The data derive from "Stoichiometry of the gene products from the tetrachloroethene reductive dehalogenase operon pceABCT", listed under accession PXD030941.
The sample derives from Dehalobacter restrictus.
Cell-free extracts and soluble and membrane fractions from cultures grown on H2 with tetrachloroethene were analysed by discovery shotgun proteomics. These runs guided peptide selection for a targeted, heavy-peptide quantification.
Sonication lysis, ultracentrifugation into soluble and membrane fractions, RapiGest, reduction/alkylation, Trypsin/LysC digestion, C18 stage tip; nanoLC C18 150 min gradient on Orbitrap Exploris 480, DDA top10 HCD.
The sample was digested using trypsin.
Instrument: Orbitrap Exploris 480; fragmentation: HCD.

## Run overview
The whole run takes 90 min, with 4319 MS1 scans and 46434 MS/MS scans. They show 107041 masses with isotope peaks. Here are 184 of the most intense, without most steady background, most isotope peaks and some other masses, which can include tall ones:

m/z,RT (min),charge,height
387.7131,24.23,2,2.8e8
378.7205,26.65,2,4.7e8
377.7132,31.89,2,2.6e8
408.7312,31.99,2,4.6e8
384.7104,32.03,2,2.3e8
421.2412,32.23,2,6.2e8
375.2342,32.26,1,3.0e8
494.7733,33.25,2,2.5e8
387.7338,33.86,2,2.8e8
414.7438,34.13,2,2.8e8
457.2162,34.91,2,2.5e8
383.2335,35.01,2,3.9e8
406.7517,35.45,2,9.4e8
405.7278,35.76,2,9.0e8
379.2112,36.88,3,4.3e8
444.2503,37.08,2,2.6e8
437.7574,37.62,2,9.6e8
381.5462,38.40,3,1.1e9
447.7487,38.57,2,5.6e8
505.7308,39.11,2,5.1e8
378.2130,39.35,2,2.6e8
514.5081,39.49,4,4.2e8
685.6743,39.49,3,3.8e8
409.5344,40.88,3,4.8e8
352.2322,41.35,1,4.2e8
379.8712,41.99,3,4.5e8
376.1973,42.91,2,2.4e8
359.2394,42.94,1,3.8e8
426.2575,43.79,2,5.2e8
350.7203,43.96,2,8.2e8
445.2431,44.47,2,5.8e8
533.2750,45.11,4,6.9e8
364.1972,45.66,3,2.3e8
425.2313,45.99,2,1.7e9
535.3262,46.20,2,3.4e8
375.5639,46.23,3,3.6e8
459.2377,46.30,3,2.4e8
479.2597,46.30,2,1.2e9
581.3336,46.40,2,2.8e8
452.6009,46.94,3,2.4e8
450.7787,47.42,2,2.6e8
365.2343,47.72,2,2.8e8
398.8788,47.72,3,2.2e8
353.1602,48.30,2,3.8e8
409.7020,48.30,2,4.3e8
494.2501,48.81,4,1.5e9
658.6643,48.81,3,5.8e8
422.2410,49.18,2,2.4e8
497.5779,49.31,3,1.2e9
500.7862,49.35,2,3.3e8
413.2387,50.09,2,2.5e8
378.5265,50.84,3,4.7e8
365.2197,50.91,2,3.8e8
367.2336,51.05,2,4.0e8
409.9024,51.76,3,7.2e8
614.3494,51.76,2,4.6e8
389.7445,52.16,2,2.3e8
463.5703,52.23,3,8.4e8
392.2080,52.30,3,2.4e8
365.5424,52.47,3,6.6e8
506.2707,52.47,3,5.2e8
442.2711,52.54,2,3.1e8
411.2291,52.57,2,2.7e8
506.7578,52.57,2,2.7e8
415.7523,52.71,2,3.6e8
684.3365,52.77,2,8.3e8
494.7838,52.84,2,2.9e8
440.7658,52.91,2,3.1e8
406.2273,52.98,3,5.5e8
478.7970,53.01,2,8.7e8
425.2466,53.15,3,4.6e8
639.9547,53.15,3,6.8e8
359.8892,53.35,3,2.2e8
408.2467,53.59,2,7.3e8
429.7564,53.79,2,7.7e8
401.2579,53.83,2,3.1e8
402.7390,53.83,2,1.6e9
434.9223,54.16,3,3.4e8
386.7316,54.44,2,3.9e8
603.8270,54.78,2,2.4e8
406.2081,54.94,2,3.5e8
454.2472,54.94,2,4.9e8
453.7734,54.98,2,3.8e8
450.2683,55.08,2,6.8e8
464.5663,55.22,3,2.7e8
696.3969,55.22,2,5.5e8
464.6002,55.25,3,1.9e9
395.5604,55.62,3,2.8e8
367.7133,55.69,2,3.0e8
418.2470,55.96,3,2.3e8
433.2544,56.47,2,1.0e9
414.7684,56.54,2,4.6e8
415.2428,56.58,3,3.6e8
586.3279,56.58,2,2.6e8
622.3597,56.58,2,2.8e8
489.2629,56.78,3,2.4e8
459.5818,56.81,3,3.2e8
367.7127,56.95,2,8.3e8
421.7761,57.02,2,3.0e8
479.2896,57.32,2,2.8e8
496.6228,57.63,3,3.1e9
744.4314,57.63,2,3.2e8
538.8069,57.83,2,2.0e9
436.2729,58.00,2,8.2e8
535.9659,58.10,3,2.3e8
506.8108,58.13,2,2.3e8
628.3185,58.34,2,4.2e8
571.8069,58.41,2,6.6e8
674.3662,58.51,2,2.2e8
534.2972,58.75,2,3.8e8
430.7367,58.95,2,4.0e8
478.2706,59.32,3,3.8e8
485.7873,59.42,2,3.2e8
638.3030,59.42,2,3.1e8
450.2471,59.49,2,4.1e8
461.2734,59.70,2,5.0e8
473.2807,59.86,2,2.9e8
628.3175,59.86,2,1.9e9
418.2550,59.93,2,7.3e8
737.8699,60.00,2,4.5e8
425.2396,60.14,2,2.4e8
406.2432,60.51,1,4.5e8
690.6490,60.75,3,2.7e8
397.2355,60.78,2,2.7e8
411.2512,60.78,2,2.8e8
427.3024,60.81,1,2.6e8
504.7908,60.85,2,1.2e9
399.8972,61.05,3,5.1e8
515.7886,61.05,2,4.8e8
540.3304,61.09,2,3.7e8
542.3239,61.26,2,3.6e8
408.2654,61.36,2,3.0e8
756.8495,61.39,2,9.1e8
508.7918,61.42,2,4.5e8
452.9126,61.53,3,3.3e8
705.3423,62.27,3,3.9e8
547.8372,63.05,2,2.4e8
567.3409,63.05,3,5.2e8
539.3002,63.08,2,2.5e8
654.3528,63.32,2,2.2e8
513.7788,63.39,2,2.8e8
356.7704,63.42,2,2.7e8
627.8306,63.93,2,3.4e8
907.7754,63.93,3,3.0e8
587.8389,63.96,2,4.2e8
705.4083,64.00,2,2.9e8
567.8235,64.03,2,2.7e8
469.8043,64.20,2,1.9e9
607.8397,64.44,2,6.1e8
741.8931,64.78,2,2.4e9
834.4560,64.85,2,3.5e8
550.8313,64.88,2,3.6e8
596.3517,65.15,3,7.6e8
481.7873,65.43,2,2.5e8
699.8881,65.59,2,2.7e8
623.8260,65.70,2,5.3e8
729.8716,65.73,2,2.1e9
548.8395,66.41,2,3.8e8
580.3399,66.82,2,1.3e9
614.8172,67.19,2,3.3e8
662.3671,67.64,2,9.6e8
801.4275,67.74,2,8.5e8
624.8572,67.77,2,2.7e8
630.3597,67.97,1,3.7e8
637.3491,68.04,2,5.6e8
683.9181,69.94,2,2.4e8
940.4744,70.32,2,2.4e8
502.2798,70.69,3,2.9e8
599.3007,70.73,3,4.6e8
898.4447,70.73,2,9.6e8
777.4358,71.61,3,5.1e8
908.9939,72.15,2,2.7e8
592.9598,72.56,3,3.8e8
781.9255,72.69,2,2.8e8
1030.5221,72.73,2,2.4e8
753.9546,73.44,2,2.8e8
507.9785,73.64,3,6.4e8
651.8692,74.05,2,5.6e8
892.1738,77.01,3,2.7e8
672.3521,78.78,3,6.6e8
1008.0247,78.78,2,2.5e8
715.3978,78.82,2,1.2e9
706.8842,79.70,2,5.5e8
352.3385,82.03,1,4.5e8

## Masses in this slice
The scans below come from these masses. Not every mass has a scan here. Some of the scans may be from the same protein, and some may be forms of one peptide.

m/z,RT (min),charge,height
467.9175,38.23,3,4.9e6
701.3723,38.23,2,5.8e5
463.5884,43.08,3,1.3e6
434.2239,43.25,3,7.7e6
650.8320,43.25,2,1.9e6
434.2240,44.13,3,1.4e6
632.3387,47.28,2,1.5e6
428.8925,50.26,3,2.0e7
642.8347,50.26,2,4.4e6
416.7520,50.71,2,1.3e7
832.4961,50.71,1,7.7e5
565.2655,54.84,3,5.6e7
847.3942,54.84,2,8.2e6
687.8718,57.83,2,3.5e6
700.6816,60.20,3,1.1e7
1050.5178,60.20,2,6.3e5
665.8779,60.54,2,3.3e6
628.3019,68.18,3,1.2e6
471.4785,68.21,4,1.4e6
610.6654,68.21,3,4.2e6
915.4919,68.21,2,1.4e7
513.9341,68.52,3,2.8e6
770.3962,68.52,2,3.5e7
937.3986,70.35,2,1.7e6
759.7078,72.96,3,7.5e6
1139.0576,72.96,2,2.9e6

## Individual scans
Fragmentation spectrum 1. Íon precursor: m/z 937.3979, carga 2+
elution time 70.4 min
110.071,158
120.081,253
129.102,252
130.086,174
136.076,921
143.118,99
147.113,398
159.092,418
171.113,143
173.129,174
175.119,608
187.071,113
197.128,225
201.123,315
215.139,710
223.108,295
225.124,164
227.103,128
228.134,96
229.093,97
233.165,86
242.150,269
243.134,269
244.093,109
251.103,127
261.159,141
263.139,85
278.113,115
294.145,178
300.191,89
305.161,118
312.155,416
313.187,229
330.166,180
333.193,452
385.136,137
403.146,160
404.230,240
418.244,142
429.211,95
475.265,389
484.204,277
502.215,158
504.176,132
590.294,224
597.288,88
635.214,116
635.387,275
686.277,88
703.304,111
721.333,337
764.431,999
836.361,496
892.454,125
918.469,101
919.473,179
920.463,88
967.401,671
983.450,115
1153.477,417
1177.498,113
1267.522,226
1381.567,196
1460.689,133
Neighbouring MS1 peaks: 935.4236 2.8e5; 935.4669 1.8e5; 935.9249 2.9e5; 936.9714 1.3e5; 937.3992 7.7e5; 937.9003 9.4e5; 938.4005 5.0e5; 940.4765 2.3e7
Peptide: ELSYNNWMDMDAAWK (near certain, 99%)
From: Bifunctional purine biosynthesis protein PurH (purH, A0A857DFQ9)
Ion assignments: 129.102 y_1-H2O; 130.086 y_1-NH3; 136.076 immonium Y; 147.113 y_1; 159.092 immonium W; 173.129 internal LS-CO; 187.071 internal DA; 201.123 internal LS; 215.139 a_2; 223.108 internal SY-CO; 225.124 b_2-H2O; 229.093 internal NN; 243.134 b_2; 251.103 internal SY; 278.113 internal YN; 312.155 b_3-H2O; 330.166 b_3; 333.193 y_2; 404.230 y_3; 475.265 y_4; 484.204 y_8^2; 590.294 y_5; 703.304 b_6-H2O; 721.333 y_6; 836.361 y_7; 967.401 y_8; 1267.522 y_10; 1381.567 y_11

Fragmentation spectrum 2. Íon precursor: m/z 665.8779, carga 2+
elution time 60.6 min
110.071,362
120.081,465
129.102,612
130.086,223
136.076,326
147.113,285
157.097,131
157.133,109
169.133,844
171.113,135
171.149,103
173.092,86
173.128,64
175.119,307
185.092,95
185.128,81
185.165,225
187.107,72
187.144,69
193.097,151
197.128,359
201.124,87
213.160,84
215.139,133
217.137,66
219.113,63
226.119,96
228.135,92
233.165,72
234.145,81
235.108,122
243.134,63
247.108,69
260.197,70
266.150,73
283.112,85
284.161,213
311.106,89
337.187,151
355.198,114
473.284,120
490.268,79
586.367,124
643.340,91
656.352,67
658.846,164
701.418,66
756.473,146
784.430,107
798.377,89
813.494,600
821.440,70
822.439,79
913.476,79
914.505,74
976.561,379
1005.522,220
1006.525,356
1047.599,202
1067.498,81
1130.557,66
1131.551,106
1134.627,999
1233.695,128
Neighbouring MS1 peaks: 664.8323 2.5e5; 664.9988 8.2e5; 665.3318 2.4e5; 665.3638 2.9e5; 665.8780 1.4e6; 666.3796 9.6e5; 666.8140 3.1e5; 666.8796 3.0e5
Peptide: PVSAYGGIIALNR (near certain, 99%)
From: Bifunctional purine biosynthesis protein PurH (purH, A0A857DFQ9)
Ion assignments: 136.076 immonium Y; 157.133 internal IA-CO; 169.133 a_2; 171.113 internal GI; 175.119 y_1; 185.128 internal IA; 187.107 internal VS; 197.128 b_2; 228.135 internal LN; 235.108 internal AY; 266.150 b_3-H2O; 284.161 b_3; 337.187 b_4-H2O; 355.198 b_4; 473.284 y_4; 586.367 y_5; 756.473 y_7; 813.494 y_8; 976.561 y_9; 1047.599 y_10; 1134.627 y_11; 1233.695 y_12

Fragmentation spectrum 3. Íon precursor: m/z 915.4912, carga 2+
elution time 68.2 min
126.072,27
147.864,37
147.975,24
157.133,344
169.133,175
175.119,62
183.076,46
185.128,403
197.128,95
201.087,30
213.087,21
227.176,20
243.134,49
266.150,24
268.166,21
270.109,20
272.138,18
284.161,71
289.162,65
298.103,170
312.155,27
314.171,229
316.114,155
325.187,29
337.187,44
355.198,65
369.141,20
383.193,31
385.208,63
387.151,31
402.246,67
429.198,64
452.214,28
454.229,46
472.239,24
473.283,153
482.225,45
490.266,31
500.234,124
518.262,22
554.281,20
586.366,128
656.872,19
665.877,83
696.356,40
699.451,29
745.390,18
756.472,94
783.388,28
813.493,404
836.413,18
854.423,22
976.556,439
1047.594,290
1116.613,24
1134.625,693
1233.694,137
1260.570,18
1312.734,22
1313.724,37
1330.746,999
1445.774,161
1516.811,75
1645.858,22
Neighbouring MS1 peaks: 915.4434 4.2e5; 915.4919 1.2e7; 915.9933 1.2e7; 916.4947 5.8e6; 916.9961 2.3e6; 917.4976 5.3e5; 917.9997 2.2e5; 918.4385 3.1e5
Against scan 2, the neutral mass is about 499.23 Da heavier. Recurring here: that scan's y_4, y_5, y_7, y_8, y_9, y_10, y_11 and y_12. Shifted by that mass: that scan's b_2 to 696.356 (b_7 here), b_3 to 783.388 (b_8 here), b_4 to 854.423 (b_9 here).
Peptide: ALEADPVSAYGGIIALNR (near certain, 99%)
From: Bifunctional purine biosynthesis protein PurH (purH, A0A857DFQ9)
Ion assignments: 157.133 a_2; 169.133 internal PV-CO; 175.119 y_1; 183.076 internal EA-H2O; 185.128 b_2; 197.128 internal PV; 201.087 internal EA; 213.087 internal DP; 227.176 internal II; 243.134 internal LE; 266.150 internal PVS-H2O; 272.138 y_2-NH3; 284.161 internal PVS; 289.162 y_2; 298.103 internal EAD-H2O; 312.155 internal DPV; 314.171 b_3; 316.114 internal EAD; 355.198 internal PVSA; 383.193 internal ADPV; 385.208 b_4; 402.246 y_3; 429.198 internal LEAD; 472.239 a_5; 473.283 y_4; 482.225 b_5-H2O; 500.234 b_5; 518.262 internal PVSAY; 586.366 y_5; 656.872 y_13-H2O^2; 665.877 y_13^2; 696.356 b_7; 699.451 y_6; 756.472 y_7; 783.388 b_8; 813.493 y_8; 836.413 b_9-H2O; 854.423 b_9; 976.556 y_9; 1047.594 y_10; 1116.613 y_11-H2O; 1134.625 y_11; 1233.694 y_12; 1312.734 y_13-H2O; 1313.724 y_13-NH3; 1330.746 y_13; 1445.774 y_14; 1516.811 y_15; 1645.858 y_16

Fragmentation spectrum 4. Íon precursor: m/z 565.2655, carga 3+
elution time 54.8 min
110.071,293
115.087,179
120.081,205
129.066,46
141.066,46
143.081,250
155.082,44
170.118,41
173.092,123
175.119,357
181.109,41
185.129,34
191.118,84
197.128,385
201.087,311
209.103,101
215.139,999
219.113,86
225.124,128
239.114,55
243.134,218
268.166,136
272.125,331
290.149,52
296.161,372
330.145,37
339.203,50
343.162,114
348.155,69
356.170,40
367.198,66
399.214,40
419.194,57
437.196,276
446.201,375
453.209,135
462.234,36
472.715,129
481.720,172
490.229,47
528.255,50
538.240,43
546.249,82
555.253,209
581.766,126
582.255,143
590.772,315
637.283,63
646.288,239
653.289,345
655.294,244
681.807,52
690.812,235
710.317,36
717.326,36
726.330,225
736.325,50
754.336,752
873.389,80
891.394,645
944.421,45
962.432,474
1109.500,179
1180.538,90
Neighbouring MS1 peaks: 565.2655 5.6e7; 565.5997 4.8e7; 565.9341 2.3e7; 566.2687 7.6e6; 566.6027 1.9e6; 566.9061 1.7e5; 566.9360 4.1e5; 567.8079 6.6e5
Peptide: ELAAEAFAHTAEYDR (near certain, 99%)
From: Bifunctional purine biosynthesis protein PurH (purH, A0A857DFQ9)
Ion assignments: 110.071 immonium H; 115.087 internal AA-CO; 120.081 immonium F; 143.081 internal AA; 155.082 internal TA-H2O; 173.092 internal TA; 175.119 y_1; 181.109 internal AH-CO; 185.129 internal LA; 191.118 internal AF-CO; 201.087 internal AE; 209.103 internal AH; 215.139 a_2; 219.113 internal AF; 225.124 b_2-H2O; 239.114 internal HT; 243.134 b_2; 272.125 internal AAE; 290.149 y_2; 296.161 b_3-H2O; 330.145 internal EAF-H2O; 343.162 internal AAEA; 348.155 internal EAF; 356.170 internal FAH; 367.198 b_4-H2O; 419.194 internal AEAF; 437.196 y_7-H2O^2; 446.201 y_7^2; 453.209 y_3; 472.715 y_8-H2O^2; 481.720 y_8^2; 546.249 y_9-H2O^2; 555.253 y_9^2; 581.766 y_10-H2O^2; 582.255 y_4; 590.772 y_10^2; 646.288 y_11-H2O^2; 653.289 y_5; 655.294 y_11^2; 681.807 y_12-H2O^2; 690.812 y_12^2; 717.326 y_13-H2O^2; 726.330 y_13^2; 736.325 y_6-H2O; 754.336 y_6; 873.389 y_7-H2O; 891.394 y_7; 944.421 y_8-H2O; 962.432 y_8; 1109.500 y_9; 1180.538 y_10

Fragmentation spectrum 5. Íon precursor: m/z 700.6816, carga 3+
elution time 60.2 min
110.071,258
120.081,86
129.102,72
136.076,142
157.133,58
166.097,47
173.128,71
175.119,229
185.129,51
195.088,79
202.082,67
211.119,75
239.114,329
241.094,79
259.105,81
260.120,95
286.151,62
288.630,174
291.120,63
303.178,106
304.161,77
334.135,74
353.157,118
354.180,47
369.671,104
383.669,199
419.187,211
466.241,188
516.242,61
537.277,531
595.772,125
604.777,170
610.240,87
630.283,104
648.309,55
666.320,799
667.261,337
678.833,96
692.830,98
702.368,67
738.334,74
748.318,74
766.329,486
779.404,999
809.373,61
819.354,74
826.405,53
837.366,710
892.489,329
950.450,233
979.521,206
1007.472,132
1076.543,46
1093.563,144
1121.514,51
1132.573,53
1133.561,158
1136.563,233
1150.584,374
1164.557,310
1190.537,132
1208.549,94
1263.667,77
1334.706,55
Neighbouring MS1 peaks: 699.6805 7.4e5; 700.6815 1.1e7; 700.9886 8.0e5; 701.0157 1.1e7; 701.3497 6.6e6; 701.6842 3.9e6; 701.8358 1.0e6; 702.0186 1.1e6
Peptide: HTNPC(+57.02)GVALGNSLLEAYQR (near certain, 99%)
From: Bifunctional purine biosynthesis protein PurH (purH, A0A857DFQ9)
Ion assignments: 110.071 immonium H; 136.076 immonium Y; 157.133 internal AL-CO; 175.119 y_1; 185.129 internal AL; 202.082 internal NS; 211.119 a_2; 239.114 b_2; 241.094 internal GNS-H2O; 259.105 internal GNS; 286.151 y_2-NH3; 303.178 y_2; 334.135 b_6^2; 353.157 b_3; 383.669 b_7^2; 419.187 b_8^2; 466.241 y_3; 537.277 y_4; 595.772 b_12-H2O^2; 604.777 b_12^2; 610.240 b_5; 648.309 y_5-H2O; 666.320 y_5; 667.261 b_6; 738.334 a_7; 748.318 b_7-H2O; 766.329 b_7; 779.404 y_6; 809.373 a_8; 819.354 b_8-H2O; 837.366 b_8; 892.489 y_7; 950.450 b_9; 979.521 y_8; 1007.472 b_10; 1076.543 y_9-NH3; 1093.563 y_9; 1121.514 b_11; 1132.573 y_10-H2O; 1133.561 y_10-NH3; 1150.584 y_10; 1190.537 b_12-H2O; 1208.549 b_12; 1263.667 y_11; 1334.706 y_12

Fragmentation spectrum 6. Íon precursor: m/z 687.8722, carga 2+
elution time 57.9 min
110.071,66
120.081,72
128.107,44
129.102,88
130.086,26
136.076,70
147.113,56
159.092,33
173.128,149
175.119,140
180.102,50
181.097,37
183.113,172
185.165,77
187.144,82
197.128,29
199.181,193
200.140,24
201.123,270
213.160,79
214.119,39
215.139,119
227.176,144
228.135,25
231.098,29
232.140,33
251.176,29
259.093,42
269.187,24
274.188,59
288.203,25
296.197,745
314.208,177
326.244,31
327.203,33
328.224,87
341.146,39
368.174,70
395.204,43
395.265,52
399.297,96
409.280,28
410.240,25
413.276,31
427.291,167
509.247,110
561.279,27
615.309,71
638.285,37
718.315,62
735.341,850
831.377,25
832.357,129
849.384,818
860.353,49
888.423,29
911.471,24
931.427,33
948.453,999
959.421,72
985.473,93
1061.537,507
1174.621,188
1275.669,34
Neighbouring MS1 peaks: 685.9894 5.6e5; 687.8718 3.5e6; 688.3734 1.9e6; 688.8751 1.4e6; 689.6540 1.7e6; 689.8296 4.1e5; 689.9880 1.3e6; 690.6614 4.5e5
Peptide: VTIIVNPENYGR (near certain, 99%)
From: Bifunctional purine biosynthesis protein PurH (purH, A0A857DFQ9)
Ion assignments: 136.076 immonium Y; 173.128 a_2; 175.119 y_1; 183.113 b_2-H2O; 185.165 internal IV-CO; 187.144 internal TI-CO; 197.128 internal TI-H2O; 199.181 internal II-CO; 201.123 b_2; 213.160 internal IV; 214.119 internal VN; 215.139 internal TI; 227.176 internal II; 232.140 y_2; 296.197 b_3-H2O; 314.208 b_3; 326.244 internal IIV; 327.203 internal IVN; 328.224 internal TII; 341.146 internal NPE; 368.174 y_6^2; 395.204 y_3; 399.297 a_4; 409.280 b_4-H2O; 427.291 b_4; 509.247 y_4; 638.285 y_5; 718.315 y_6-NH3; 735.341 y_6; 831.377 y_7-H2O; 832.357 y_7-NH3; 849.384 y_7; 931.427 y_8-NH3; 948.453 y_8; 1061.537 y_9; 1174.621 y_10; 1275.669 y_11

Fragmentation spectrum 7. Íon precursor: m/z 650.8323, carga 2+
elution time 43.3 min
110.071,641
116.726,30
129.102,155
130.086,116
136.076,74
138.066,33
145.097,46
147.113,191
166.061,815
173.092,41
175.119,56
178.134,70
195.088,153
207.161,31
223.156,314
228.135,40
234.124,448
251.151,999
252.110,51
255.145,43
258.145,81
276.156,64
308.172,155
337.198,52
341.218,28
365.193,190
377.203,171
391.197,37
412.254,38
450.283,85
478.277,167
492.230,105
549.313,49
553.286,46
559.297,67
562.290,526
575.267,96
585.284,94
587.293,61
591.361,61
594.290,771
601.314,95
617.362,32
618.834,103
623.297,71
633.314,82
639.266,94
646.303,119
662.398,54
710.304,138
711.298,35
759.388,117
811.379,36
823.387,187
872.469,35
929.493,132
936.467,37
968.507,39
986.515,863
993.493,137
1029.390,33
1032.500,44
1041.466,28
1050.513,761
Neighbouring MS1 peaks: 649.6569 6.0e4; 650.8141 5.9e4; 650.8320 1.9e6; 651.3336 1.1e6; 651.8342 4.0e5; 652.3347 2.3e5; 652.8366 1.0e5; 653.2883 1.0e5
Peptide: IHGGILAM(+15.99)DTEK (near certain, 99%)
From: Bifunctional purine biosynthesis protein PurH (purH, A0A857DFQ9)
Ion assignments: 110.071 immonium H; 129.102 y_1-H2O; 130.086 y_1-NH3; 147.113 y_1; 195.088 internal HG; 223.156 a_2; 228.135 internal GGI; 251.151 b_2; 252.110 internal HGG; 258.145 y_2-H2O; 276.156 y_2; 308.172 b_3; 337.198 a_4; 341.218 internal GGIL; 365.193 b_4; 377.203 y_3; 450.283 a_5; 478.277 b_5; 492.230 y_4; 562.290 y_11-CH4SO^2; 575.267 y_5-CH4SO; 585.284 y_11-H2O^2; 591.361 b_6; 594.290 y_11^2; 618.834 p-CH4SO^2; 639.266 y_5; 646.303 y_6-CH4SO; 662.398 b_7; 710.304 y_6; 759.388 y_7-CH4SO; 823.387 y_7; 872.469 y_8-CH4SO; 929.493 y_9-CH4SO; 936.467 y_8; 986.515 y_10-CH4SO; 993.493 y_9; 1032.500 y_10-H2O; 1050.513 y_10

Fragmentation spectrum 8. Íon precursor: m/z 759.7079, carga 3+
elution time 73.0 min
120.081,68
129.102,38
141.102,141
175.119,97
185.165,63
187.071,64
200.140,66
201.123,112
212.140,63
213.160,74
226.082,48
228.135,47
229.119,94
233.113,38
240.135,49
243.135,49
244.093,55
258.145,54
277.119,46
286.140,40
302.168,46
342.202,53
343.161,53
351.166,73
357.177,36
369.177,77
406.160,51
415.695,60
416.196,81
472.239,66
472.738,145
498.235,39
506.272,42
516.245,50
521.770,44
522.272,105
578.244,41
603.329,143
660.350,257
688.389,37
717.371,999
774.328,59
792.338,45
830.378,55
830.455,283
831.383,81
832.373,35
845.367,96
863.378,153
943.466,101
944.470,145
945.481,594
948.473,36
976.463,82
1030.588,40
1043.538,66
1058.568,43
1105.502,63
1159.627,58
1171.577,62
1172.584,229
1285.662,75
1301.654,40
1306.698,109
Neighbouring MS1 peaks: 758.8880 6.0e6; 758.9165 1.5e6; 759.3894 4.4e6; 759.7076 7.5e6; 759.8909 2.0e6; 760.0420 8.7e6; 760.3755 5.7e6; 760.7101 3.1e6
Peptide: EGVTFEEAIENIDIGGPTMVR (near certain, 99%)
From: Bifunctional purine biosynthesis protein PurH (purH, A0A857DFQ9)
Ion assignments: 120.081 immonium F; 175.119 y_1; 187.071 b_2; 200.140 internal NI-CO; 201.123 internal VT; 226.082 internal EN-H2O; 228.135 internal NI; 229.119 internal ID; 243.135 internal IE; 244.093 internal EN; 258.145 a_3; 277.119 internal FE; 286.140 b_3; 302.168 y_5^2; 342.202 internal IDI; 343.161 internal NID; 357.177 internal IEN; 369.177 b_4-H2O; 406.160 internal FEE; 506.272 y_4; 516.245 b_5-H2O; 603.329 y_5; 660.350 y_6; 717.371 y_7; 774.328 b_7-H2O; 792.338 b_7; 830.455 y_8; 845.367 b_8-H2O; 863.378 b_8; 945.481 y_9; 948.473 a_9; 976.463 b_9; 1058.568 y_10; 1105.502 b_10; 1301.654 y_12

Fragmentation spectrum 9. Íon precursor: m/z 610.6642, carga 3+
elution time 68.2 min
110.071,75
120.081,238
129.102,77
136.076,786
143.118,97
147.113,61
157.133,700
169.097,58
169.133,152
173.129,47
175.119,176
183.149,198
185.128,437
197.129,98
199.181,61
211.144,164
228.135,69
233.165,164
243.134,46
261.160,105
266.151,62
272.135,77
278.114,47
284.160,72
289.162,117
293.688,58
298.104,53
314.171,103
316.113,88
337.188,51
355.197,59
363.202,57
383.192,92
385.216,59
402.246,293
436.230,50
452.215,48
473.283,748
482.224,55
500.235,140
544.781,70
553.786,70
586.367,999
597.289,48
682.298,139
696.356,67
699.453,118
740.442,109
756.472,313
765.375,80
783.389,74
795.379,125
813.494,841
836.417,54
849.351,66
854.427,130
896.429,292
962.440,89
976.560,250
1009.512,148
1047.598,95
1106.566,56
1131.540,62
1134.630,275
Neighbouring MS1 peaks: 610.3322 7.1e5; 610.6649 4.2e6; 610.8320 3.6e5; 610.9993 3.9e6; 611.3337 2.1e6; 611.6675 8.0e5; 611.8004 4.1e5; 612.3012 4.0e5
Same neutral mass as scan 3, in a different charge state and at about the same time. Recurring here: scan 3's y_4, y_5, y_6, y_7, y_8, y_9, y_10 and y_11.
Peptide: ALEADPVSAYGGIIALNR (near certain, 99%)
From: Bifunctional purine biosynthesis protein PurH (purH, A0A857DFQ9)
Ion assignments: 136.076 immonium Y; 157.133 a_2; 169.133 internal PV-CO; 175.119 y_1; 185.128 b_2; 197.129 internal PV; 228.135 internal LN; 243.134 internal LE; 266.151 internal PVS-H2O; 272.135 y_2-NH3; 278.114 internal YGG; 284.160 internal PVS; 289.162 y_2; 293.688 y_5^2; 298.104 internal EAD-H2O; 314.171 b_3; 316.113 internal EAD; 355.197 internal PVSA; 383.192 internal ADPV; 385.216 y_3-NH3; 402.246 y_3; 473.283 y_4; 482.224 b_5-H2O; 500.235 b_5; 586.367 y_5; 597.289 b_6; 696.356 b_7; 699.453 y_6; 756.472 y_7; 765.375 b_8-H2O; 783.389 b_8; 813.494 y_8; 836.417 b_9-H2O; 854.427 b_9; 976.560 y_9; 1047.598 y_10; 1131.540 b_12; 1134.630 y_11
Looks chimeric with: IPLTIMDFNR/2 at m/z 610.33, with 211.144 b_2; 436.230 y_3; 682.298 y_5; 795.379 y_6; 896.429 y_7; 1009.512 y_8; 1106.566 y_9

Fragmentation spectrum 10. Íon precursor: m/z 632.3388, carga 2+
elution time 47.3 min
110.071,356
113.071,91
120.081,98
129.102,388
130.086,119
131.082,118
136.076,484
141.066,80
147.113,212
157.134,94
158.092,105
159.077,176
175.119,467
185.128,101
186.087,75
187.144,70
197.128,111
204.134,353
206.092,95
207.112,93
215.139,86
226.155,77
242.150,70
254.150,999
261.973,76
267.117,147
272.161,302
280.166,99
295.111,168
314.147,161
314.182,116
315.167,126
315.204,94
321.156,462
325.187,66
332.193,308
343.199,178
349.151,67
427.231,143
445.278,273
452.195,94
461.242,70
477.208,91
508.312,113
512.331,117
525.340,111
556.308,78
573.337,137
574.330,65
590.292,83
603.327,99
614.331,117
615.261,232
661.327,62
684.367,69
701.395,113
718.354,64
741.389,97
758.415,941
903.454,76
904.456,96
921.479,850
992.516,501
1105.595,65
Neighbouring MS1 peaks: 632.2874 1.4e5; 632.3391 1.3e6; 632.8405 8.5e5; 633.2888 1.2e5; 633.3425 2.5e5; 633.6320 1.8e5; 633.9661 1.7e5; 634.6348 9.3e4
Peptide: GTLAYGQQLQGK (near certain, 99%)
From: Bifunctional purine biosynthesis protein PurH (purH, A0A857DFQ9)
Ion assignments: 129.102 y_1-H2O; 130.086 y_1-NH3; 131.082 a_2; 136.076 immonium Y; 141.066 b_2-H2O; 147.113 y_1; 157.134 internal LA-CO; 158.092 internal GQ-CO; 159.077 b_2; 185.128 internal LA; 186.087 internal GQ; 187.144 internal TL-CO; 197.128 internal TL-H2O; 204.134 y_2; 215.139 internal TL; 242.150 internal QL; 254.150 b_3-H2O; 272.161 b_3; 314.147 internal GQQ; 314.182 y_3-H2O; 315.167 y_3-NH3; 315.204 a_4; 325.187 b_4-H2O; 332.193 y_3; 343.199 b_4; 349.151 internal YGQ; 427.231 internal GQQL; 445.278 y_4; 461.242 y_8^2; 477.208 internal YGQQ; 556.308 y_5-NH3; 573.337 y_5; 684.367 y_6-NH3; 701.395 y_6; 741.389 y_7-NH3; 758.415 y_7; 904.456 y_8-NH3; 921.479 y_8; 992.516 y_9; 1105.595 y_10

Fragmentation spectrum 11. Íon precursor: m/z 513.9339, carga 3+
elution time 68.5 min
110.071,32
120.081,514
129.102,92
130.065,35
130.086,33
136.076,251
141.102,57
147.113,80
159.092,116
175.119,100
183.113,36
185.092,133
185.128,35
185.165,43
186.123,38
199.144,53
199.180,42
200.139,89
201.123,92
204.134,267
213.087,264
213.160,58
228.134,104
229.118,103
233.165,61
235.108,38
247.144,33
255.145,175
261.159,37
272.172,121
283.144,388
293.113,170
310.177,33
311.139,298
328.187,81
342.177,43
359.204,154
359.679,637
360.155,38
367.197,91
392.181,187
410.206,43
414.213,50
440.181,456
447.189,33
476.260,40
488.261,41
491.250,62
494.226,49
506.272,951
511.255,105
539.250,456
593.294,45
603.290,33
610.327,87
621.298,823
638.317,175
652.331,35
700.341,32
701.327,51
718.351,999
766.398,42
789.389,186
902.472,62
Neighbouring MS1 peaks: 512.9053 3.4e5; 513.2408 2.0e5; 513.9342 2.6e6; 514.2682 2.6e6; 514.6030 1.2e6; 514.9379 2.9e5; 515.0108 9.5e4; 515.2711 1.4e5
Peptide: FYEVVIAPDFSPR (near certain, 99%)
From: Bifunctional purine biosynthesis protein PurH (purH, A0A857DFQ9)
Ion assignments: 120.081 immonium F; 136.076 immonium Y; 175.119 y_1; 185.092 internal SP; 185.128 internal IA; 185.165 internal VI-CO; 199.144 internal VV; 201.123 internal EV-CO; 213.087 internal PD; 213.160 internal VI; 229.118 internal EV; 235.108 internal FS; 255.145 y_2-NH3; 272.172 y_2; 283.144 a_2; 293.113 internal YE; 310.177 internal EVV-H2O; 311.139 b_2; 328.187 internal EVV; 342.177 y_3-NH3; 359.204 y_3; 359.679 y_6^2; 360.155 internal PDF; 392.181 internal YEV; 440.181 b_3; 447.189 internal PDFS; 488.261 y_4-H2O; 491.250 internal YEVV; 506.272 y_4; 511.255 a_4; 539.250 b_4; 603.290 y_5-H2O; 610.327 a_5; 621.298 y_5; 638.317 b_5; 700.341 y_6-H2O; 701.327 y_6-NH3; 718.351 y_6; 789.389 y_7; 902.472 y_8

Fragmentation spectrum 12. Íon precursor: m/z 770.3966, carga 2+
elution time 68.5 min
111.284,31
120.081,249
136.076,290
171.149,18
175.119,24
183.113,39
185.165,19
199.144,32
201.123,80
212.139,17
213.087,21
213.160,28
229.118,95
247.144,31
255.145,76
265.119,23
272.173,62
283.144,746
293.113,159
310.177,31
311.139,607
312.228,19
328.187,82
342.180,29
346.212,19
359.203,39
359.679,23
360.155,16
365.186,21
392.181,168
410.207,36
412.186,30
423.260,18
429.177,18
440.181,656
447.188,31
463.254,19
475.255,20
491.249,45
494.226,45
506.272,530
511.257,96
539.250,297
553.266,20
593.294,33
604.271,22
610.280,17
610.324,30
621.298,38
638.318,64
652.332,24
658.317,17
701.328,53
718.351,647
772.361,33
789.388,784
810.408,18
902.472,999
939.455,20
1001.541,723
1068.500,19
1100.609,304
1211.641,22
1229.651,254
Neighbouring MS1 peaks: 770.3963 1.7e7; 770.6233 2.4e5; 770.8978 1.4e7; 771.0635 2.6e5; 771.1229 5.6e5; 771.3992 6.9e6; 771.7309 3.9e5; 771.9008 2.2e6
The same neutral mass as scan 11, in a different charge state and at about the same time. Shared peaks include scan 11's y_2, y_3, y_4, y_5, y_6, y_6^2, y_7 and y_8.
Peptide: FYEVVIAPDFSPR (near certain, 99%)
From: Bifunctional purine biosynthesis protein PurH (purH, A0A857DFQ9)
Ion assignments: 120.081 immonium F; 136.076 immonium Y; 171.149 internal VV-CO; 175.119 y_1; 185.165 internal VI-CO; 199.144 internal VV; 201.123 internal EV-CO; 213.087 internal PD; 213.160 internal VI; 229.118 internal EV; 255.145 y_2-NH3; 265.119 internal YE-CO; 272.173 y_2; 283.144 a_2; 293.113 internal YE; 310.177 internal EVV-H2O; 311.139 b_2; 312.228 internal VVI; 328.187 internal EVV; 342.180 y_3-NH3; 359.203 y_3; 359.679 y_6^2; 360.155 internal PDF; 392.181 internal YEV; 412.186 a_3; 440.181 b_3; 447.188 internal PDFS; 491.249 internal YEVV; 506.272 y_4; 511.257 a_4; 539.250 b_4; 604.271 y_5-NH3; 610.324 a_5; 621.298 y_5; 638.318 b_5; 701.328 y_6-NH3; 718.351 y_6; 772.361 y_7-NH3; 789.388 y_7; 902.472 y_8; 1001.541 y_9; 1100.609 y_10; 1211.641 y_11-H2O; 1229.651 y_11

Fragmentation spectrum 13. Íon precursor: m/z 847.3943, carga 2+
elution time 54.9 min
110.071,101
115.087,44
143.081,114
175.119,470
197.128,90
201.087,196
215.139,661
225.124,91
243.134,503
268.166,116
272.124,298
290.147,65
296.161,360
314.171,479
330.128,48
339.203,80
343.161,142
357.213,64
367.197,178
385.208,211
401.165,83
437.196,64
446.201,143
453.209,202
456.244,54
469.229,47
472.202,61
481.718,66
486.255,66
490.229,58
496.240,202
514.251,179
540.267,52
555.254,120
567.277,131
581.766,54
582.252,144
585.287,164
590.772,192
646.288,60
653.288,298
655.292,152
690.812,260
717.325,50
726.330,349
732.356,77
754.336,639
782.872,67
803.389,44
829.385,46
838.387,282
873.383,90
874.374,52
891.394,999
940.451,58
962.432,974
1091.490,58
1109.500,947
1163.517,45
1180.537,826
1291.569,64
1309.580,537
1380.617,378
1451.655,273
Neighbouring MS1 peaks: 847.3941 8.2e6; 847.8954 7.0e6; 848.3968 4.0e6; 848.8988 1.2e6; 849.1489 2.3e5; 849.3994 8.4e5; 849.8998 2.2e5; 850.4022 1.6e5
The same neutral mass as scan 4, in a different charge state and at about the same time. Shared peaks include that scan's y_8^2, y_9, y_9^2, y_10, y_10^2, y_11^2, y_12^2 and y_13^2.
Peptide: ELAAEAFAHTAEYDR (near certain, 99%)
From: Bifunctional purine biosynthesis protein PurH (purH, A0A857DFQ9)
Ion assignments: 110.071 immonium H; 115.087 internal AA-CO; 143.081 internal AA; 175.119 y_1; 201.087 internal AE; 215.139 a_2; 225.124 b_2-H2O; 243.134 b_2; 272.124 internal AAE; 290.147 y_2; 296.161 b_3-H2O; 314.171 b_3; 343.161 internal AAEA; 357.213 a_4; 367.197 b_4-H2O; 385.208 b_4; 437.196 y_7-H2O^2; 446.201 y_7^2; 453.209 y_3; 481.718 y_8^2; 486.255 a_5; 496.240 b_5-H2O; 514.251 b_5; 555.254 y_9^2; 567.277 b_6-H2O; 581.766 y_10-H2O^2; 582.252 y_4; 585.287 b_6; 590.772 y_10^2; 646.288 y_11-H2O^2; 653.288 y_5; 655.292 y_11^2; 690.812 y_12^2; 717.325 y_13-H2O^2; 726.330 y_13^2; 732.356 b_7; 754.336 y_6; 782.872 y_14^2; 803.389 b_8; 838.387 p-H2O^2; 873.383 y_7-H2O; 874.374 y_7-NH3; 891.394 y_7; 940.451 b_9; 962.432 y_8; 1091.490 y_9-H2O; 1109.500 y_9; 1163.517 y_10-NH3; 1180.537 y_10; 1291.569 y_11-H2O; 1309.580 y_11; 1380.617 y_12; 1451.655 y_13

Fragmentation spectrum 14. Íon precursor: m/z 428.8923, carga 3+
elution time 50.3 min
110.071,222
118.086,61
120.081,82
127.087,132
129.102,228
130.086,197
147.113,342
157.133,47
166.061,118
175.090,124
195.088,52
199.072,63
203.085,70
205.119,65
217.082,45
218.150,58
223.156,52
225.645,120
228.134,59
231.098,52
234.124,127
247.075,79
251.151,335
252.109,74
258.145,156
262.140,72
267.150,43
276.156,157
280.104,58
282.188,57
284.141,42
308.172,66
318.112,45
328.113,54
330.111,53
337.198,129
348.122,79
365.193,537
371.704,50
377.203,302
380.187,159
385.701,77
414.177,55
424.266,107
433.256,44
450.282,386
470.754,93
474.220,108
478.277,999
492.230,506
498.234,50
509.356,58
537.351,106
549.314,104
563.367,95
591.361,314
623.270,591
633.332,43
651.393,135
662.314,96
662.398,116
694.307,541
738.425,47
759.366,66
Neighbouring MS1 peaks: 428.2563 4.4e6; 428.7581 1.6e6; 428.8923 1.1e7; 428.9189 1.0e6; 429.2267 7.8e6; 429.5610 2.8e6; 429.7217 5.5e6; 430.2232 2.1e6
Against scan 7, this peptide measures about 15.99 Da lighter. Recurring here: scan 7's b_4, b_5, b_6, b_7, y_1, y_2, y_3 and y_4. Shifted by that mass: scan 7's y_5 to 623.270, y_6 to 694.307.
Peptide: IHGGILAMDTEK (near certain, 99%)
From: Bifunctional purine biosynthesis protein PurH (purH, A0A857DFQ9)
Ion assignments: 110.071 immonium H; 129.102 y_1-H2O; 130.086 y_1-NH3; 147.113 y_1; 175.090 internal AM-CO; 195.088 internal HG; 199.072 internal DT-H2O; 203.085 internal AM; 217.082 internal DT; 223.156 a_2; 228.134 internal GGI; 231.098 internal TE; 247.075 internal MD; 251.151 b_2; 252.109 internal HGG; 258.145 y_2-H2O; 276.156 y_2; 308.172 b_3; 318.112 internal AMD; 330.111 internal MDT-H2O; 337.198 a_4; 348.122 internal MDT; 365.193 b_4; 377.203 y_3; 450.282 a_5; 474.220 y_4-H2O; 478.277 b_5; 492.230 y_4; 563.367 a_6; 591.361 b_6; 623.270 y_5; 662.398 b_7; 694.307 y_6

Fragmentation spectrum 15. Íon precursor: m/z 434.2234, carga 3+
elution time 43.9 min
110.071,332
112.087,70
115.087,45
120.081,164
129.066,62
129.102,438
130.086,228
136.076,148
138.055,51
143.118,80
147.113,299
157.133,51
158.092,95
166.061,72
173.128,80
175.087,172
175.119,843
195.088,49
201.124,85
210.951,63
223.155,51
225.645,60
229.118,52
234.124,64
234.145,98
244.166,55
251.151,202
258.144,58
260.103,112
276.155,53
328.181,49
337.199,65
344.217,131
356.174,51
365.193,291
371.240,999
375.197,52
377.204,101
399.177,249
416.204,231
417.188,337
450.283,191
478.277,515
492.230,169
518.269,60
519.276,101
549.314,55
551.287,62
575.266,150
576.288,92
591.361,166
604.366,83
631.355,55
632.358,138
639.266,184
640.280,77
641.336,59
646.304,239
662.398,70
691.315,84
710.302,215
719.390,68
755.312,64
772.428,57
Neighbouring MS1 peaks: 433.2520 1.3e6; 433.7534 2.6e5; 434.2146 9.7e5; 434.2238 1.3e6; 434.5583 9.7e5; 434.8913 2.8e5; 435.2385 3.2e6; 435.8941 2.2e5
The same neutral mass as scan 7, at another charge. Recurring here: that scan's b_6, b_7, y_1, y_2, y_3, y_4, y_5 and y_6.
Peptide: IHGGILAM(+15.99)DTEK (near certain, 99%)
From: Bifunctional purine biosynthesis protein PurH (purH, A0A857DFQ9)
Ion assignments: 110.071 immonium H; 129.102 y_1-H2O; 130.086 y_1-NH3; 147.113 y_1; 223.155 a_2; 251.151 b_2; 258.144 y_2-H2O; 276.155 y_2; 337.199 a_4; 365.193 b_4; 377.204 y_3; 450.283 a_5; 478.277 b_5; 492.230 y_4; 575.266 y_5-CH4SO; 591.361 b_6; 639.266 y_5; 646.304 y_6-CH4SO; 662.398 b_7; 710.302 y_6

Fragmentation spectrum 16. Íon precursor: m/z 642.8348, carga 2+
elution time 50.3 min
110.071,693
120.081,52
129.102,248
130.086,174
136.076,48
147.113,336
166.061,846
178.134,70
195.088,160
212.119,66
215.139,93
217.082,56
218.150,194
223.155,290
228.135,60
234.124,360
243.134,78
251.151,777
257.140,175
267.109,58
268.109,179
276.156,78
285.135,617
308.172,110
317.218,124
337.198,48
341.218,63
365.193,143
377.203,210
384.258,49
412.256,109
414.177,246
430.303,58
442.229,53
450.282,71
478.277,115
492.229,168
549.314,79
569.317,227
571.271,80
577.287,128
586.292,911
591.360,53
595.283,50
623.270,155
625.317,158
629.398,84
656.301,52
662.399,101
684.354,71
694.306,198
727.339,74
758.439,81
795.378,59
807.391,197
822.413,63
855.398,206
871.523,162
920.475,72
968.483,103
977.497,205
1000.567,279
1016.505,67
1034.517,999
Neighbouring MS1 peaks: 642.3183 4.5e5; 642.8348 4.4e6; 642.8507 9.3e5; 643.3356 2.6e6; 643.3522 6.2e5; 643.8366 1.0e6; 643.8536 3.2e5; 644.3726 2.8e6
The same neutral mass as scan 14, at another charge and at about the same time. Shared peaks include scan 14's b_6, b_7, y_1, y_2, y_3, y_4, y_5 and y_6.
Peptide: IHGGILAMDTEK (near certain, 99%)
From: Bifunctional purine biosynthesis protein PurH (purH, A0A857DFQ9)
Ion assignments: 110.071 immonium H; 129.102 y_1-H2O; 130.086 y_1-NH3; 147.113 y_1; 195.088 internal HG; 217.082 internal DT; 223.155 a_2; 228.135 internal GGI; 251.151 b_2; 276.156 y_2; 308.172 b_3; 337.198 a_4; 341.218 internal GGIL; 365.193 b_4; 377.203 y_3; 450.282 a_5; 478.277 b_5; 492.229 y_4; 577.287 y_11-H2O^2; 586.292 y_11^2; 591.360 b_6; 623.270 y_5; 662.399 b_7; 694.306 y_6; 807.391 y_7; 920.475 y_8; 977.497 y_9; 1016.505 y_10-H2O; 1034.517 y_10

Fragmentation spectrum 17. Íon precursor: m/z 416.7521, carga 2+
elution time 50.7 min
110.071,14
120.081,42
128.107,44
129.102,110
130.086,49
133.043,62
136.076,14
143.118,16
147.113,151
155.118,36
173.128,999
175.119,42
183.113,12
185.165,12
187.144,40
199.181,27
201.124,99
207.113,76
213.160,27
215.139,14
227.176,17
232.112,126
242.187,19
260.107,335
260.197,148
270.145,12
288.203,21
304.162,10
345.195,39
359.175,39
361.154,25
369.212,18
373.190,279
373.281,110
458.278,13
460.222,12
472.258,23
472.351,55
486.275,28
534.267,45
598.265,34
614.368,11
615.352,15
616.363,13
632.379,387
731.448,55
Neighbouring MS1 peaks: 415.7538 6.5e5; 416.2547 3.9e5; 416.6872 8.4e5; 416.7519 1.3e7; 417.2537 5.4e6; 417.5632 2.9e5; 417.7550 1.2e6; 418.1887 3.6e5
Peptide: TVC(+57.02)VIIK (near certain, 99%)
From: Bifunctional purine biosynthesis protein PurH (purH, A0A857DFQ9)
Ion assignments: 129.102 y_1-H2O; 130.086 y_1-NH3; 133.043 immonium C(cam); 147.113 y_1; 173.128 a_2; 183.113 b_2-H2O; 185.165 internal VI-CO; 199.181 internal II-CO; 201.124 b_2; 213.160 internal VI; 227.176 internal II; 232.112 internal VC(+57.02)-CO; 242.187 y_2-H2O; 260.107 internal VC(+57.02); 260.197 y_2; 359.175 internal VC(+57.02)V; 361.154 b_3; 373.190 internal C(+57.02)VI; 373.281 y_3; 460.222 b_4; 472.258 internal VC(+57.02)VI; 472.351 y_4; 486.275 internal C(+57.02)VII; 615.352 y_5-NH3; 632.379 y_5; 731.448 y_6

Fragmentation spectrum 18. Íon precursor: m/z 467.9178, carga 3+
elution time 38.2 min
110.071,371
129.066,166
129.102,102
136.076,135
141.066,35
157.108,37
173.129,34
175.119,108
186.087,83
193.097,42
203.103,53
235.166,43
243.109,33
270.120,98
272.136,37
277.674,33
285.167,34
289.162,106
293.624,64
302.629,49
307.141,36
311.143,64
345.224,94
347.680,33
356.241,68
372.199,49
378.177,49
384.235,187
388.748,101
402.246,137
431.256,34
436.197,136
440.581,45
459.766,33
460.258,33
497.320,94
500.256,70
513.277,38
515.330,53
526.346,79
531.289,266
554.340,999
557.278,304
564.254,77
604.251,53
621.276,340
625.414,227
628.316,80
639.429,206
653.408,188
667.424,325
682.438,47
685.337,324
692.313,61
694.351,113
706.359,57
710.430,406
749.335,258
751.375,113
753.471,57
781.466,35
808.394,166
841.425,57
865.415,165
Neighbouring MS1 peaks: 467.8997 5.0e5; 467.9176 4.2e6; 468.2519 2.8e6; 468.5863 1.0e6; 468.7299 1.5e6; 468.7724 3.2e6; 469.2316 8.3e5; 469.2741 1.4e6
Peptide: RQVIGVGAGQM(+15.99)NR (near certain, 99%)
From: Bifunctional purine biosynthesis protein PurH (purH, A0A857DFQ9)
Ion assignments: 129.066 internal GA; 157.108 y_1-H2O; 175.119 y_1; 186.087 internal GQ; 272.136 y_2-NH3; 277.674 b_5^2; 285.167 b_2; 289.162 y_2; 302.629 y_5-NH3^2; 311.143 y_5^2; 356.241 a_3; 372.199 y_3-CH4SO; 384.235 b_3; 436.197 y_3; 497.320 b_4; 500.256 y_4-CH4SO; 526.346 a_5; 554.340 b_5; 557.278 y_5-CH4SO; 564.254 y_4; 604.251 y_5-NH3; 621.276 y_5; 625.414 a_6; 628.316 y_6-CH4SO; 653.408 b_6; 682.438 a_7; 685.337 y_7-CH4SO; 692.313 y_6; 710.430 b_7; 749.335 y_7; 753.471 a_8; 781.466 b_8; 841.425 y_9-CH4SO

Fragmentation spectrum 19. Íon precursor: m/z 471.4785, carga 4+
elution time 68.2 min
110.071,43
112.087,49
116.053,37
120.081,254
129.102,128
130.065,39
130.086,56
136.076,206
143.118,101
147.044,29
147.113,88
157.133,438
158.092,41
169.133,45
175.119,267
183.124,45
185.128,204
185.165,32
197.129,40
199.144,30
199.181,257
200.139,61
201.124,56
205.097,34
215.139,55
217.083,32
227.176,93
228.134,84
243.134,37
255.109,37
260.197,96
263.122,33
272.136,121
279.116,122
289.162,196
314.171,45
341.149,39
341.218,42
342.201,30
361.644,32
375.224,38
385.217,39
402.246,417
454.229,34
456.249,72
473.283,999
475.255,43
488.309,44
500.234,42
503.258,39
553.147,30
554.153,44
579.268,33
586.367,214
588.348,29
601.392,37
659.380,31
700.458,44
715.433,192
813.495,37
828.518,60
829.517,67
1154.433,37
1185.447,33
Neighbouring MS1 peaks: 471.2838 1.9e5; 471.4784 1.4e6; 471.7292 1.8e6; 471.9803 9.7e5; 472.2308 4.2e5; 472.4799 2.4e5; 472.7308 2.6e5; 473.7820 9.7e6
Against scan 9, the neutral mass is about 52.91 Da heavier. The peaks in common include that scan's b_2, b_3, y_1, y_2, y_3, y_4, y_5 and y_8. Shifted by that mass: that scan's b_5 to 553.147.
Peptide: ALEADPVSAYGGIIALNR plus an iron(III) ion in place of three protons (+52.911 Da), site not determined (very likely, 90%)
From: Bifunctional purine biosynthesis protein PurH (purH, A0A857DFQ9)
Ion assignments: 112.087 immonium R-NH3; 136.076 immonium Y; 157.133 a_2; 158.092 y_1-NH3; 169.133 internal PV-CO; 175.119 y_1; 185.128 b_2; 197.129 internal PV; 199.181 internal II-CO; 200.139 internal LN-CO; 215.139 internal LE-CO; 227.176 internal II; 228.134 internal LN; 243.134 internal LE; 272.136 y_2-NH3; 289.162 y_2; 314.171 b_3; 341.218 internal GGII; 385.217 y_3-NH3; 402.246 y_3; 473.283 y_4; 553.147 b_5; 586.367 y_5; 813.495 y_8

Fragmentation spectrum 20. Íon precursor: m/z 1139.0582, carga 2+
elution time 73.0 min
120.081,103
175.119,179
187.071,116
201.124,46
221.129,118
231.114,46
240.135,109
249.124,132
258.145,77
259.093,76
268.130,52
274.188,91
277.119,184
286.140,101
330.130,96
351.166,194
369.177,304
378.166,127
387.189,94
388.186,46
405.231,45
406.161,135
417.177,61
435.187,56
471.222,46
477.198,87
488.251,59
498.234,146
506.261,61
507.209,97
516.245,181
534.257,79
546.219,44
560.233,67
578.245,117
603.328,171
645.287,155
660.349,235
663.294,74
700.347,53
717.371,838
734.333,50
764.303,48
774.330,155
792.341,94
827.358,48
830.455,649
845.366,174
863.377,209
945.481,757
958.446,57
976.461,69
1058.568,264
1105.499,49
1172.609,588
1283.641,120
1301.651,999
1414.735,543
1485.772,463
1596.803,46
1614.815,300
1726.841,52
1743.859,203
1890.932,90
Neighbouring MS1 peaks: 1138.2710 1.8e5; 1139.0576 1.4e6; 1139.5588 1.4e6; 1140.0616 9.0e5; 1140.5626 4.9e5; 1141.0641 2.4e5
Same neutral mass as scan 8, in a different charge state and at about the same time. The peaks in common include that scan's y_1, y_5, y_6, y_7, y_8, y_9, y_10 and y_12.
Peptide: EGVTFEEAIENIDIGGPTMVR (near certain, 99%)
From: Bifunctional purine biosynthesis protein PurH (purH, A0A857DFQ9)
Ion assignments: 120.081 immonium F; 175.119 y_1; 187.071 b_2; 201.124 internal VT; 221.129 internal TF-CO; 231.114 internal TF-H2O; 249.124 internal TF; 258.145 a_3; 259.093 internal EE; 268.130 b_3-H2O; 274.188 y_2; 277.119 internal FE; 286.140 b_3; 330.130 internal EEA; 369.177 b_4-H2O; 378.166 internal TFE; 387.189 b_4; 405.231 y_3; 406.161 internal FEE; 477.198 internal FEEA; 506.261 a_5; 507.209 internal TFEE; 516.245 b_5-H2O; 534.257 b_5; 603.328 y_5; 645.287 b_6-H2O; 660.349 y_6; 663.294 b_6; 700.347 y_7-NH3; 717.371 y_7; 774.330 b_7-H2O; 792.341 b_7; 830.455 y_8; 845.366 b_8-H2O; 863.377 b_8; 945.481 y_9; 958.446 b_9-H2O; 976.461 b_9; 1058.568 y_10; 1105.499 b_10; 1172.609 y_11; 1283.641 y_12-H2O; 1301.651 y_12; 1414.735 y_13; 1485.772 y_14; 1596.803 y_15-H2O; 1614.815 y_15; 1726.841 y_16-NH3; 1743.859 y_16; 1890.932 y_17

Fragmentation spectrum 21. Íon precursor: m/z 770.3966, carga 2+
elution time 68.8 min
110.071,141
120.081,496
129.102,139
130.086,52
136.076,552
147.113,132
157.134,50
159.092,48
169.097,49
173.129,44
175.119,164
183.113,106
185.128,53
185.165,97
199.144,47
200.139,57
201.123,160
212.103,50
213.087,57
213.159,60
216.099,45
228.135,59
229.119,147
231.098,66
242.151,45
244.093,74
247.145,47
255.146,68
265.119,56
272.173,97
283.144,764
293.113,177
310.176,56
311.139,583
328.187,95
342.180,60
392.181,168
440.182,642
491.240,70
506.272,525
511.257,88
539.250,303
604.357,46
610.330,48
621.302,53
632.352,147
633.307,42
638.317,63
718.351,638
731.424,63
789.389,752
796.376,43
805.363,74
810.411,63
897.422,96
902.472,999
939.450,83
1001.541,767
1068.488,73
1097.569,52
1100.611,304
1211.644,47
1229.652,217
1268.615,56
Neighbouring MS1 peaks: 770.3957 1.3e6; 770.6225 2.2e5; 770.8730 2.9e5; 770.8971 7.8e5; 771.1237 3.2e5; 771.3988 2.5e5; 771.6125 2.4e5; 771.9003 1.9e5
Same precursor as scan 12 and at about the same time. Recurring here: scan 12's y_4, y_5, y_6, y_7, y_8, y_9, y_10 and y_11.
Peptide: FYEVVIAPDFSPR (near certain, 99%)
From: Bifunctional purine biosynthesis protein PurH (purH, A0A857DFQ9)
Ion assignments: 120.081 immonium F; 136.076 immonium Y; 157.134 internal IA-CO; 169.097 internal AP; 175.119 y_1; 185.128 internal IA; 185.165 internal VI-CO; 199.144 internal VV; 201.123 internal EV-CO; 213.087 internal PD; 213.159 internal VI; 229.119 internal EV; 255.146 y_2-NH3; 265.119 internal YE-CO; 272.173 y_2; 283.144 a_2; 293.113 internal YE; 310.176 internal EVV-H2O; 311.139 b_2; 328.187 internal EVV; 342.180 y_3-NH3; 392.181 internal YEV; 440.182 b_3; 506.272 y_4; 511.257 a_4; 539.250 b_4; 621.302 y_5; 638.317 b_5; 718.351 y_6; 789.389 y_7; 902.472 y_8; 1001.541 y_9; 1100.611 y_10; 1211.644 y_11-H2O; 1229.652 y_11; 1268.615 b_11

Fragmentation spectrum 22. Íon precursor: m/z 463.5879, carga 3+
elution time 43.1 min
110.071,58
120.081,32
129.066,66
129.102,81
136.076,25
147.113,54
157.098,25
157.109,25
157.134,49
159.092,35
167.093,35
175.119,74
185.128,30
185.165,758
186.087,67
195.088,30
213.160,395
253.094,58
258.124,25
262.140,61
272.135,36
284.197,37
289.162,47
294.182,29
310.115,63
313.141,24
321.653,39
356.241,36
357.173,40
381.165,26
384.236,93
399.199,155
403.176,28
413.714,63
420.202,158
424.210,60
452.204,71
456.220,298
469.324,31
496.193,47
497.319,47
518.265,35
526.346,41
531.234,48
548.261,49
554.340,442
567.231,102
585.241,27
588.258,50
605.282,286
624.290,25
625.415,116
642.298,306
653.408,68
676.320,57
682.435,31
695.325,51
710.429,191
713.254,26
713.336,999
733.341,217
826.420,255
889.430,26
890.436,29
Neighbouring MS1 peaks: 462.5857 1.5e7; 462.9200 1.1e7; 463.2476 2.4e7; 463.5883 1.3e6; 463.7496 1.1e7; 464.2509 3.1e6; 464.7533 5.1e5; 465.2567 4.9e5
Peptide: RQVIGVGAGQMNR at M+3 (near certain, 99%)
From: Bifunctional purine biosynthesis protein PurH (purH, A0A857DFQ9)
Ion assignments: 157.109 y_1-H2O; 175.119 y_1; 186.087 internal GAG; 272.135 y_2-NH3; 289.162 y_2; 356.241 a_3; 384.236 b_3; 403.176 y_3-NH3; 420.202 y_3; 469.324 a_4; 497.319 b_4; 526.346 a_5; 531.234 y_4-NH3; 548.261 y_4; 554.340 b_5; 588.258 y_5-NH3; 605.282 y_5; 625.415 a_6; 653.408 b_6; 676.320 y_6; 682.435 a_7; 710.429 b_7; 733.341 y_7; 889.430 y_9; 890.436 y_9 13C

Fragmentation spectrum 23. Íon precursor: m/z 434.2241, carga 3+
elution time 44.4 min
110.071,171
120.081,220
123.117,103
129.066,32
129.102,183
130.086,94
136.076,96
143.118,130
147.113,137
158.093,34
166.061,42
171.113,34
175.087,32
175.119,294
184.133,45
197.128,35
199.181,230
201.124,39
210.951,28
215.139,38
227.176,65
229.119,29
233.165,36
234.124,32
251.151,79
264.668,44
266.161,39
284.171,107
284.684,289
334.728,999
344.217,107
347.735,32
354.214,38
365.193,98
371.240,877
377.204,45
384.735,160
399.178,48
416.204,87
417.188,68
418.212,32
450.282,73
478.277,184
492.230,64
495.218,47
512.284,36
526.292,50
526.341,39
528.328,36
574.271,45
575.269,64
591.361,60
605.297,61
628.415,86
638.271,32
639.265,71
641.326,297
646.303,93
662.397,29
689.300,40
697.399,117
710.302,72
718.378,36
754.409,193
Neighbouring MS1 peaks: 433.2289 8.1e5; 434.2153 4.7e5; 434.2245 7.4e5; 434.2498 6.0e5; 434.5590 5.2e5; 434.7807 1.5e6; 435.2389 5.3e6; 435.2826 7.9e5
The same neutral mass as scan 7, at another charge. The peaks in common include scan 7's b_5, b_6, b_7, y_1, y_3, y_4, y_5 and y_6.
Peptide: IHGGILAM(+15.99)DTEK (near certain, 99%)
From: Bifunctional purine biosynthesis protein PurH (purH, A0A857DFQ9)
Ion assignments: 110.071 immonium H; 129.102 y_1-H2O; 130.086 y_1-NH3; 147.113 y_1; 251.151 b_2; 365.193 b_4; 377.204 y_3; 450.282 a_5; 478.277 b_5; 492.230 y_4; 575.269 y_5-CH4SO; 591.361 b_6; 639.265 y_5; 646.303 y_6-CH4SO; 662.397 b_7; 710.302 y_6

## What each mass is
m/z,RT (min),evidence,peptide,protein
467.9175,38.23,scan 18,RQVIGVGAGQM(+15.99)NR,purH
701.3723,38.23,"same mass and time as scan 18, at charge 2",RQVIGVGAGQM(+15.99)NR,purH
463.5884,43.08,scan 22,RQVIGVGAGQMNR at M+3,purH
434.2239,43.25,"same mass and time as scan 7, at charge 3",IHGGILAM(+15.99)DTEK,purH
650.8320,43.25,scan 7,IHGGILAM(+15.99)DTEK,purH
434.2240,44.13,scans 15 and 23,IHGGILAM(+15.99)DTEK,purH
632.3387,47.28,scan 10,GTLAYGQQLQGK,purH
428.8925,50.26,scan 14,IHGGILAMDTEK,purH
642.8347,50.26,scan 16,IHGGILAMDTEK,purH
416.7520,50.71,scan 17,TVC(+57.02)VIIK,purH
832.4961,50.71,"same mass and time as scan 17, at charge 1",TVC(+57.02)VIIK,purH
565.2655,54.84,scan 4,ELAAEAFAHTAEYDR,purH
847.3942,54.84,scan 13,ELAAEAFAHTAEYDR,purH
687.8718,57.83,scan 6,VTIIVNPENYGR,purH
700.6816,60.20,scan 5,HTNPC(+57.02)GVALGNSLLEAYQR,purH
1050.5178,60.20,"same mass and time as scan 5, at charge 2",HTNPC(+57.02)GVALGNSLLEAYQR,purH
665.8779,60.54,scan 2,PVSAYGGIIALNR,purH
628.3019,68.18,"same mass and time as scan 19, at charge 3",ALEADPVSAYGGIIALNR with an iron(III) ion in place of three protons (+52.911 Da) (unlocalised),purH
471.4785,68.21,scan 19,"ALEADPVSAYGGIIALNR and an iron(III) ion in place of three protons (+52.911 Da), position not fixed by the fragments",purH
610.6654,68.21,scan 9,ALEADPVSAYGGIIALNR,purH
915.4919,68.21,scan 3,ALEADPVSAYGGIIALNR,purH
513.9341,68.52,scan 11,FYEVVIAPDFSPR,purH
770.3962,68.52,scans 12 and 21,FYEVVIAPDFSPR,purH
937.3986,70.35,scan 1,ELSYNNWMDMDAAWK,purH
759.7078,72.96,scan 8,EGVTFEEAIENIDIGGPTMVR,purH
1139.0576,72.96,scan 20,EGVTFEEAIENIDIGGPTMVR,purH

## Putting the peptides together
- Scans 1, 2, 3, 4, 5, 6, 7, 8, 9, 10, 11, 12, 13, 14, 15, 16, 17, 18, 19, 20, 21, 22 and 23: 12 peptides of Bifunctional purine biosynthesis protein PurH (purH, A0A857DFQ9). These scans cover residues 71-82, 112-132, 141-152, 170-184, 235-261, 269-312, 326-338 and 426-438 of its 514 residues.